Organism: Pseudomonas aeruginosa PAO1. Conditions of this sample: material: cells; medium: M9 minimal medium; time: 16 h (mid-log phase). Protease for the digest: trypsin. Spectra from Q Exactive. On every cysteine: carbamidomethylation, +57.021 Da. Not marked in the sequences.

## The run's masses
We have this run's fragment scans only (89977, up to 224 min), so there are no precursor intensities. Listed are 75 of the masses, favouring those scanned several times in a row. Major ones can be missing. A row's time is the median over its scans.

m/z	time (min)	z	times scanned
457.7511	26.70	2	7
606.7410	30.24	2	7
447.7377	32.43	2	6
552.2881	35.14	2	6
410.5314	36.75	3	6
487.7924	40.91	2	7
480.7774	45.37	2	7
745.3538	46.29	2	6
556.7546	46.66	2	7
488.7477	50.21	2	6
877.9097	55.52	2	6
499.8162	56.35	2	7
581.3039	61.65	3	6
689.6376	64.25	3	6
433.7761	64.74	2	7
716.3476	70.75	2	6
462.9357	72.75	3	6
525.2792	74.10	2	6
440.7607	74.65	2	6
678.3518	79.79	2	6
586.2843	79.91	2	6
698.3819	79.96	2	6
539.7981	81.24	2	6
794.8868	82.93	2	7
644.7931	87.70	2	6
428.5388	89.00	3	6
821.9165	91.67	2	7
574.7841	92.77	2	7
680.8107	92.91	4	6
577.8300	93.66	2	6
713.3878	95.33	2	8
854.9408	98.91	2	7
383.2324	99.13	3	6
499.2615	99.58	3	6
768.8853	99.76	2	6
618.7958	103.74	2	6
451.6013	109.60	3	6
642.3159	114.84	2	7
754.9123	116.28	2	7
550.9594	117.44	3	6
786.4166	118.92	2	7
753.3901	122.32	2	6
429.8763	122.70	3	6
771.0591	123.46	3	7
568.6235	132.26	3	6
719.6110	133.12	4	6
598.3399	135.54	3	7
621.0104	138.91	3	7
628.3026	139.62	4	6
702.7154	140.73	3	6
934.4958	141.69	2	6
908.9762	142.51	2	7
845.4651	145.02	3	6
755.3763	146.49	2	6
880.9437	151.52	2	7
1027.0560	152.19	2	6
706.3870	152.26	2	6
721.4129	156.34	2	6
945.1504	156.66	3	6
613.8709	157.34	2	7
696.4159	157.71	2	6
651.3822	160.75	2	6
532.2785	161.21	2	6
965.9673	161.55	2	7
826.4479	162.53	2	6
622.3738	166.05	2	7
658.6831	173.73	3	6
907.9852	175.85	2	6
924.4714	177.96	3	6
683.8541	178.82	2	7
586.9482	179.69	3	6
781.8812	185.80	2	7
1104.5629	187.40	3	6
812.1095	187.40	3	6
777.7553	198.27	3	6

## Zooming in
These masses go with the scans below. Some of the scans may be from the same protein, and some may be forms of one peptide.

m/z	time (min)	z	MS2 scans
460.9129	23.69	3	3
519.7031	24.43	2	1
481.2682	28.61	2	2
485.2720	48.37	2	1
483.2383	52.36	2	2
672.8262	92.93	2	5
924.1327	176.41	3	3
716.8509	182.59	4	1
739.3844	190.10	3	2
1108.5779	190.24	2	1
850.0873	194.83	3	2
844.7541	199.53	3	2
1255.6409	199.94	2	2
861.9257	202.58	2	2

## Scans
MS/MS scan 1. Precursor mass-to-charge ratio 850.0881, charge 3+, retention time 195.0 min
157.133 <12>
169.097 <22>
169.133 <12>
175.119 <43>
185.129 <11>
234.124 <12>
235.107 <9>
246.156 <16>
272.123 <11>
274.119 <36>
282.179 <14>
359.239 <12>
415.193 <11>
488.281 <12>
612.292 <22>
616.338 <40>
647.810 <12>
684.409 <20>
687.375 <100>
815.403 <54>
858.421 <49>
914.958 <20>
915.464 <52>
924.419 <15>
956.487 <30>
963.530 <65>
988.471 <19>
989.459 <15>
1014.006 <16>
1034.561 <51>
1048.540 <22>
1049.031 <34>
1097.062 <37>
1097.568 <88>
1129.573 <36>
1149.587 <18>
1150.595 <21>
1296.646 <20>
Identified fragments: none
Possible identities: no reliable match

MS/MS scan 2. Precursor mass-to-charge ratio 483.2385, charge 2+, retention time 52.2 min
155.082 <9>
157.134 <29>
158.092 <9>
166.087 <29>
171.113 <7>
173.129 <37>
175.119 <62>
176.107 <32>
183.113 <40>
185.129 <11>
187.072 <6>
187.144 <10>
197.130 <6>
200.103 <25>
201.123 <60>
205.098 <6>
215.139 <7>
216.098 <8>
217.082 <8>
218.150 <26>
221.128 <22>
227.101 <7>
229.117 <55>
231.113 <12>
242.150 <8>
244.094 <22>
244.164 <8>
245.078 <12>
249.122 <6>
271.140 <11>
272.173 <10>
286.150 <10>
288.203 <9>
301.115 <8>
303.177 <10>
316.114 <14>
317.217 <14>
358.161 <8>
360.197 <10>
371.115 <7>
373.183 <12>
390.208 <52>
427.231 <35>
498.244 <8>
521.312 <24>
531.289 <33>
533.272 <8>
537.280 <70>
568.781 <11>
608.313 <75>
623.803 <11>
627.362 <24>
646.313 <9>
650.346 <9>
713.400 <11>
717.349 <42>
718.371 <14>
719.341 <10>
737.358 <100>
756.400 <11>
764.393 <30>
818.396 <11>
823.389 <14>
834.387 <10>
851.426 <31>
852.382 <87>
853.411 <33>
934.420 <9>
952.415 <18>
Identified fragments:
158.092  y1-NH3
175.119  y1
201.123  a2
216.098  internal-SQ
217.082  internal-DE-CO
229.117  b2
245.078  internal-DE
286.150  y2-NH3
303.177  y2
316.114  internal-DEA
358.161  b3
373.183  y3-NH3
390.208  y3
537.280  y4
608.313  y5
719.341  y6-H2O
737.358  y6
852.382  y7
Possible identities:
#1 LDEAFSQR - 99%
Likely interfering peptide: LSNEGFVAK, charge 2, m/z 482.76; its peaks: y2 218.150, y3 317.217, y6 650.346, y7 764.393, y8 851.426

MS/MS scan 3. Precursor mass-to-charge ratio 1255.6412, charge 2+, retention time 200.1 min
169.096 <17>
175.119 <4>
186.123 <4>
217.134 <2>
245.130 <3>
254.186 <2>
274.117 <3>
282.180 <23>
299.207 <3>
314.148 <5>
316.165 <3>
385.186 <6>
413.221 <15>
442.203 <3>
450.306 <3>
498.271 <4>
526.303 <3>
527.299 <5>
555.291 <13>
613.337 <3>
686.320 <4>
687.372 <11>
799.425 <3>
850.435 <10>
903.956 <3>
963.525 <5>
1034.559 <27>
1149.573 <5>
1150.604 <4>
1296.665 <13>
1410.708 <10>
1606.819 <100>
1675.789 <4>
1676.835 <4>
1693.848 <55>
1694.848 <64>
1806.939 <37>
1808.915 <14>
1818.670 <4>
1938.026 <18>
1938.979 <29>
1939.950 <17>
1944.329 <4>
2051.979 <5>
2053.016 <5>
Identified fragments:
169.096  internal-PA
175.119  y1
217.134  internal-FP-CO
245.130  internal-FP
274.117  b3-H2O
282.180  internal-PAL
316.165  internal-FPA
413.221  internal-PALM
442.203  b5-H2O
526.303  internal-PALML
555.291  b6-H2O
613.337  internal-PALMLS
686.320  b7-H2O
687.372  y6
799.425  b8-H2O
850.435  y7
903.956  y16 2+
963.525  y8
1034.559  y9
1149.573  y10
1296.665  y11
1410.708  y12
1606.819  y14
1676.835  y15-NH3
1693.848  y15
1694.848  y15 13C
1806.939  y16
Possible identities:
#1 GSFPALMLSPVNFDALYAQEIAR - 99%

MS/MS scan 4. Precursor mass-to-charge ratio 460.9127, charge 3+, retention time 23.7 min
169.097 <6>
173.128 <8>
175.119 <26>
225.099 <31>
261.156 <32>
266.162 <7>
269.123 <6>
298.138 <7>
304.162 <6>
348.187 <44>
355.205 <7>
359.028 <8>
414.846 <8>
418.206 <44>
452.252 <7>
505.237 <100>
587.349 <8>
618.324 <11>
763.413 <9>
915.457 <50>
Identified fragments:
169.097  internal-PA
173.128  a2
175.119  y1
225.099  internal-SH
266.162  internal-HK
298.138  internal-PAE
304.162  y2
418.206  y4
505.237  y5
618.324  y6
763.413  b7
915.457  y9
Possible identities:
#1 LSHKPAELSGGER - 99%

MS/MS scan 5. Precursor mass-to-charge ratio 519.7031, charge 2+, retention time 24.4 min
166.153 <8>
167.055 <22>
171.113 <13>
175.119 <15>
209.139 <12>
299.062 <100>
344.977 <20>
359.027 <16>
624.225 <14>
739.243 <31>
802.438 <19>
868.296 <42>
Identified fragments:
171.113  b2
175.119  y1
624.225  y4
739.243  y5
868.296  y6
Possible identities:
#1 GIEDCCER - 99%

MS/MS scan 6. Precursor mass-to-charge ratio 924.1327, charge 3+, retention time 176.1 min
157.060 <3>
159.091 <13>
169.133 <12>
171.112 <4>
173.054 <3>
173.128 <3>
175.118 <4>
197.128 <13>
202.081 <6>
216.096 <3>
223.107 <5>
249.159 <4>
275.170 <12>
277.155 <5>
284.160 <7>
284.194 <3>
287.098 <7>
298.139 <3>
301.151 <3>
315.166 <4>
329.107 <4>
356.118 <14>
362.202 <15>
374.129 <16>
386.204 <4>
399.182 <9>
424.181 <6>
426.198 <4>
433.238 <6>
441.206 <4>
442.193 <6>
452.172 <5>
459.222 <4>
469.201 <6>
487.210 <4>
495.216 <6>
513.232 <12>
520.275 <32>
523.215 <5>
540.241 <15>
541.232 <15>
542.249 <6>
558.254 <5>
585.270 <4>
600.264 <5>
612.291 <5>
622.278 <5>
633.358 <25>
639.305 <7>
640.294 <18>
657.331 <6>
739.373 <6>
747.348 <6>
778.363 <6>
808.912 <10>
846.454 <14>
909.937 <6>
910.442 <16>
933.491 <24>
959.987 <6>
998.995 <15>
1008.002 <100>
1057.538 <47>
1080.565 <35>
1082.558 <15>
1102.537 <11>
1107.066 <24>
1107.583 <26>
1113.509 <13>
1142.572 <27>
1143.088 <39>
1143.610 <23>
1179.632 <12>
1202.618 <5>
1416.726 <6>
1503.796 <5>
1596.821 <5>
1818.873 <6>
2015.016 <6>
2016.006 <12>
Identified fragments: none
Possible identities: no confident match

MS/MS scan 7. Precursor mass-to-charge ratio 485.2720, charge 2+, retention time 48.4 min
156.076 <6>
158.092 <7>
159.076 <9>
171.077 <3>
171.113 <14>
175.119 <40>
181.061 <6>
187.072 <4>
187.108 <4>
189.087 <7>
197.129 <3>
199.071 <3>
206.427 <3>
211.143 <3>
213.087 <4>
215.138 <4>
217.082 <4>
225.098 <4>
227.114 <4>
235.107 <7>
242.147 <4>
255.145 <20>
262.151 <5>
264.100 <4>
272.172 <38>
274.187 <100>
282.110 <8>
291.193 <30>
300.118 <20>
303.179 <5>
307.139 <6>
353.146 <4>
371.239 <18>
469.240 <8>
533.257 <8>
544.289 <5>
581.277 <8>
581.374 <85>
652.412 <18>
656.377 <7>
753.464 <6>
Identified fragments:
158.092  y1-NH3
175.119  y1
189.087  a2
199.071  b2-H2O
211.143  internal-PL
217.082  b2
274.187  y2
291.193  y5 2+
300.118  b3-H2O
581.374  y5
652.412  y6
753.464  y7
Possible identities:
#1 ESTAPPLVR - 99%

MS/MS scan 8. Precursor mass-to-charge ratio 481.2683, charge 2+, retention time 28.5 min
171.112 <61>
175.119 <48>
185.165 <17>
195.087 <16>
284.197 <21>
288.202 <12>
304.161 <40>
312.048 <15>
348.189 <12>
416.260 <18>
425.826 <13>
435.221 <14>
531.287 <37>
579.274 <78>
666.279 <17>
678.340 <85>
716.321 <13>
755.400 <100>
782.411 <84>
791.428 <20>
Identified fragments:
171.112  b2
284.197  b3
348.189  y4
435.221  y5
579.274  y7
678.340  y8
791.428  y9
Possible identities:
#1 VAIVGSSGSGK - 99%

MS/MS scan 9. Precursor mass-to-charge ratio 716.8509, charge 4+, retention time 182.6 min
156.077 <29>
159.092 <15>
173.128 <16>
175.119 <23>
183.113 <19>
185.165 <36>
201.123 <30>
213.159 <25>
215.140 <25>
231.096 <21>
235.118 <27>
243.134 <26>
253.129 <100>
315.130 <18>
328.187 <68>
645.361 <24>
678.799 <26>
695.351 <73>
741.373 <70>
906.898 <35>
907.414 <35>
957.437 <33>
Identified fragments: none
Possible identities: unidentified

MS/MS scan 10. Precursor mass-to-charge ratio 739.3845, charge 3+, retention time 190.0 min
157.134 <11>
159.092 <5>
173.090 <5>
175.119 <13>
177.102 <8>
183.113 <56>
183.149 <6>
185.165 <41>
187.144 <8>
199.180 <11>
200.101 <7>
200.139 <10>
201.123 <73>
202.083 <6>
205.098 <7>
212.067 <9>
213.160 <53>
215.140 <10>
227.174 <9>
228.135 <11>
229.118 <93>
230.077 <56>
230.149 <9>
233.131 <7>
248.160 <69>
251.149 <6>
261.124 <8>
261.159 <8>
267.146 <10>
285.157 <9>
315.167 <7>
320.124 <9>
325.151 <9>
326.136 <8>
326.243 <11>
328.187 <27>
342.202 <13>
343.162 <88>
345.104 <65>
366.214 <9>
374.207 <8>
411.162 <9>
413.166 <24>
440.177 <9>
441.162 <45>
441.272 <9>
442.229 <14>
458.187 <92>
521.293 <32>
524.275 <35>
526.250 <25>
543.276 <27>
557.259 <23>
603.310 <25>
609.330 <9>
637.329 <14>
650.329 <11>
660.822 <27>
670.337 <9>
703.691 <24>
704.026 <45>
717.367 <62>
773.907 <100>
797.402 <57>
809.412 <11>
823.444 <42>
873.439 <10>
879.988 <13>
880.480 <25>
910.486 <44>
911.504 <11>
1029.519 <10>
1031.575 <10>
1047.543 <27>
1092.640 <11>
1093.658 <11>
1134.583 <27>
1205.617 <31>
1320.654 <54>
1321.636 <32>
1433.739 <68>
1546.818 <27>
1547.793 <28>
Identified fragments:
185.165  internal-LV-CO
199.180  internal-IL-CO
201.123  a2
202.083  internal-DN-CO
213.160  internal-LV
227.174  internal-IL
229.118  b2
230.077  internal-DN
230.149  y2-H2O
248.160  y2
251.149  internal-HL
261.159  internal-LF
315.167  a3
325.151  b3-H2O
326.136  b3-NH3
326.243  internal-LVI
328.187  internal-DLV
342.202  internal-ILD
343.162  b3
345.104  internal-DND
411.162  internal-DASH
440.177  b4-H2O
441.162  b4-NH3
441.272  internal-DLVI
442.229  internal-NDLV
458.187  b4
521.293  y5
524.275  y9 2+
603.310  y11 2+
650.329  y6
660.822  y12 2+
670.337  b6
717.367  y13 2+
773.907  y14 2+
797.402  y7
823.444  y15 2+
879.988  y16 2+
910.486  y8
1029.519  y9-H2O
1047.543  y9
1134.583  y10
1205.617  y11
1320.654  y12
1433.739  y13
1546.818  y14
Possible identities:
#1 LDNDLVILDASHLFESSVTK - 99%

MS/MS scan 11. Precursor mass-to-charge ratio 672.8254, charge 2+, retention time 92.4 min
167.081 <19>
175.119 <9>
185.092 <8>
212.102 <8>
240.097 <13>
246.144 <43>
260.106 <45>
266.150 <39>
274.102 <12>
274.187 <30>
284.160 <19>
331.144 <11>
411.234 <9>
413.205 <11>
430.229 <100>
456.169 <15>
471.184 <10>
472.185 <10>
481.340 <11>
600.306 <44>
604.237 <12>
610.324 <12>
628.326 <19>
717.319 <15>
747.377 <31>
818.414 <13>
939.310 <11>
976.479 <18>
Identified fragments:
167.081  internal-PS-H2O
185.092  internal-PS
246.144  y2
260.106  b2
266.150  internal-PSV-H2O
274.102  internal-SGE
284.160  internal-PSV
331.144  b3
413.205  y4-NH3
430.229  y4
604.237  b6
610.324  y6-H2O
628.326  y6
717.319  b7
Possible identities:
#1 MQASGEIPTPSVQ - 99%

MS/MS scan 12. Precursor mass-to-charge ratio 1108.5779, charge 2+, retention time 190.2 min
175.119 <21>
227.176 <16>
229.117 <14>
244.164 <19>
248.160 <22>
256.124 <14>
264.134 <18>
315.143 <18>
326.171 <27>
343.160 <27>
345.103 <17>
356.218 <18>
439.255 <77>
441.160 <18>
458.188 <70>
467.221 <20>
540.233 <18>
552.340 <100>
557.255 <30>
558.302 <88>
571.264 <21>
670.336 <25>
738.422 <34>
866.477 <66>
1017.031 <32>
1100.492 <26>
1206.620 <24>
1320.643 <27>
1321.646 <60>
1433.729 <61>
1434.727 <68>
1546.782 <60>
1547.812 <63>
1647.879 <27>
The same neutral mass as scan 10, in a different charge state and at about the same time. Recurring here: that scan's b2, b3, b4, b6, y2, y12 and y13.
Identified fragments:
229.117  b2
248.160  y2
343.160  b3
345.103  internal-DND
441.160  b4-NH3
458.188  b4
571.264  b5
670.336  b6
1320.643  y12
1433.729  y13
1434.727  y13 13C
1546.782  y14
Possible identities:
#1 LDNDLVILDASHLFESSVTK - 90%

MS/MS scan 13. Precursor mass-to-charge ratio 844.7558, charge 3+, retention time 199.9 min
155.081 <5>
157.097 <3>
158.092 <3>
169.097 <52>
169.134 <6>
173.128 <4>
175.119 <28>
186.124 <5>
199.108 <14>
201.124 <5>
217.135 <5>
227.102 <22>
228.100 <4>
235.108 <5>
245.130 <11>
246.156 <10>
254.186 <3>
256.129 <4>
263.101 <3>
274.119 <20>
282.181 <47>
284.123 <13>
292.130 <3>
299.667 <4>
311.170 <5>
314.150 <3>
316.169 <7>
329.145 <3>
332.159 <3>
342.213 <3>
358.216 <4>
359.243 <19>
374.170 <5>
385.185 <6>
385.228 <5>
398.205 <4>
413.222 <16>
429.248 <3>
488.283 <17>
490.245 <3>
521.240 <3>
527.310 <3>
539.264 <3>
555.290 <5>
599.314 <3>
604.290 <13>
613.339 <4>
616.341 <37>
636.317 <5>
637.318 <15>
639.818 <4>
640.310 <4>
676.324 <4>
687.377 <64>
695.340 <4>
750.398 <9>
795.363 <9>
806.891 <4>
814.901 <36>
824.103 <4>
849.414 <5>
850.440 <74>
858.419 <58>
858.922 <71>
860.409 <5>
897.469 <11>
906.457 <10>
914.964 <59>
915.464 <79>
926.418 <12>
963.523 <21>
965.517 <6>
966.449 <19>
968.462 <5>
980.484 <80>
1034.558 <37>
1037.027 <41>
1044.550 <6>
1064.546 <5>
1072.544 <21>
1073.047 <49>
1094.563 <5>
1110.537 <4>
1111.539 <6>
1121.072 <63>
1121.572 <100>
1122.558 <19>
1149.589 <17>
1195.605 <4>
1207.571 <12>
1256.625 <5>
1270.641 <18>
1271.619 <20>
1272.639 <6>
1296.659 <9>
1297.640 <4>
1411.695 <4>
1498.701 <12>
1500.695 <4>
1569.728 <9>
Identified fragments: none
Possible identities: unidentified

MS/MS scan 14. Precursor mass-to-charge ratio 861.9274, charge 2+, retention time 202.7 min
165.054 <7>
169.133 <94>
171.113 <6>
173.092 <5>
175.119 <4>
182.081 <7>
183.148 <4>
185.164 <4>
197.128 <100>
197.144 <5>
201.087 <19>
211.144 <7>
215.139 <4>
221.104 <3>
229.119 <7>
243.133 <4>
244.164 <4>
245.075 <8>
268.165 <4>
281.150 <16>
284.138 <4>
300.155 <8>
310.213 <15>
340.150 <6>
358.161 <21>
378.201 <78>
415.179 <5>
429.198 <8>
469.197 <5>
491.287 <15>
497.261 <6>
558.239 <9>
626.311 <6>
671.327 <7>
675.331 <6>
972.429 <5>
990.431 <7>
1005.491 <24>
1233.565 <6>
Identified fragments:
173.092  a2
182.081  y1
201.087  b2
281.150  y2
300.155  internal-GIE
310.213  internal-LPV
340.150  internal-ELD-H2O
358.161  internal-ELD
378.201  y3
415.179  internal-DGIE
429.198  b4
491.287  y4
558.239  b5
671.327  b6
972.429  b9-H2O
990.431  b9
Possible identities:
#1 AELDELFDGIELPVY - 99%

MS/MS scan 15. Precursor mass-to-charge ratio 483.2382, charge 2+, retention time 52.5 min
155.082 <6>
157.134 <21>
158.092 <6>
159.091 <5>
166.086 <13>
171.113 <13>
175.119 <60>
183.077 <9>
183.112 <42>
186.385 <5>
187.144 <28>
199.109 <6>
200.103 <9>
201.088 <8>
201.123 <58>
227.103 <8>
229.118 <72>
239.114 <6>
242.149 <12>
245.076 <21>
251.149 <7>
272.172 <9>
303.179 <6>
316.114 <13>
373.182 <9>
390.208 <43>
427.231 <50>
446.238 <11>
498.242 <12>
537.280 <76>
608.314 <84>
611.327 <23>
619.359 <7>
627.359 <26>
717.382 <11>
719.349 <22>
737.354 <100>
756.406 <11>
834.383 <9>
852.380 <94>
Same precursor as scan 2 and at about the same time. Shared peaks include scan 2's b2, y1, y2, y3, y4, y5, y6 and y7.
Identified fragments:
158.092  y1-NH3
175.119  y1
183.077  internal-EA-H2O
201.088  internal-EA
201.123  a2
229.118  b2
245.076  internal-DE
303.179  y2
316.114  internal-DEA
373.182  y3-NH3
390.208  y3
537.280  y4
608.314  y5
719.349  y6-H2O
737.354  y6
834.383  y7-H2O
852.380  y7
Possible identities:
#1 LDEAFSQR - 99%

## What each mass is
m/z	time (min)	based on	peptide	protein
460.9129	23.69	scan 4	LSHKPAELSGGER	lolD
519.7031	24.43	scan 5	GIEDCCER	rbsR
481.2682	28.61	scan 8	VAIVGSSGSGK	lolD
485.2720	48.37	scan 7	ESTAPPLVR	rbsR
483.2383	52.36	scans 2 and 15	LDEAFSQR	cysB
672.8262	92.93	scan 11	MQASGEIPTPSVQ	secB
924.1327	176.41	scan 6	unknown	-
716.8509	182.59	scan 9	unknown	-
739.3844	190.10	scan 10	LDNDLVILDASHLFESSVTK	cysB
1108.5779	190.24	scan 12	LDNDLVILDASHLFESSVTK	cysB
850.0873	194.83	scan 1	unknown	-
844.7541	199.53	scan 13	unknown	-
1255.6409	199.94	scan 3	GSFPALMLSPVNFDALYAQEIAR	secB
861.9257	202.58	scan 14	AELDELFDGIELPVY	cysB

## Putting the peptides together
- Scans 2, 10, 12, 14 and 15: 3 peptides of Transcriptional regulator CysB (cysB, G3XCU6). These scans cover residues 207-214, 252-271 and 310-324 of its 324 residues.
- Scans 3 and 11: 2 peptides of Protein-export protein SecB (secB, Q9HU56). These scans cover residues 128-163 of its 163 residues.
- Scans 4 and 8: 2 peptides of Lipoprotein-releasing system ATP-binding protein LolD (lolD, Q9HZL7). These scans cover residues 39-49 and 140-152 of its 227 residues.
- Scans 5 and 7: 2 peptides of Ribose operon repressor RbsR (rbsR, Q9I2F5). These scans cover residues 80-87 and 328-336 of its 337 residues.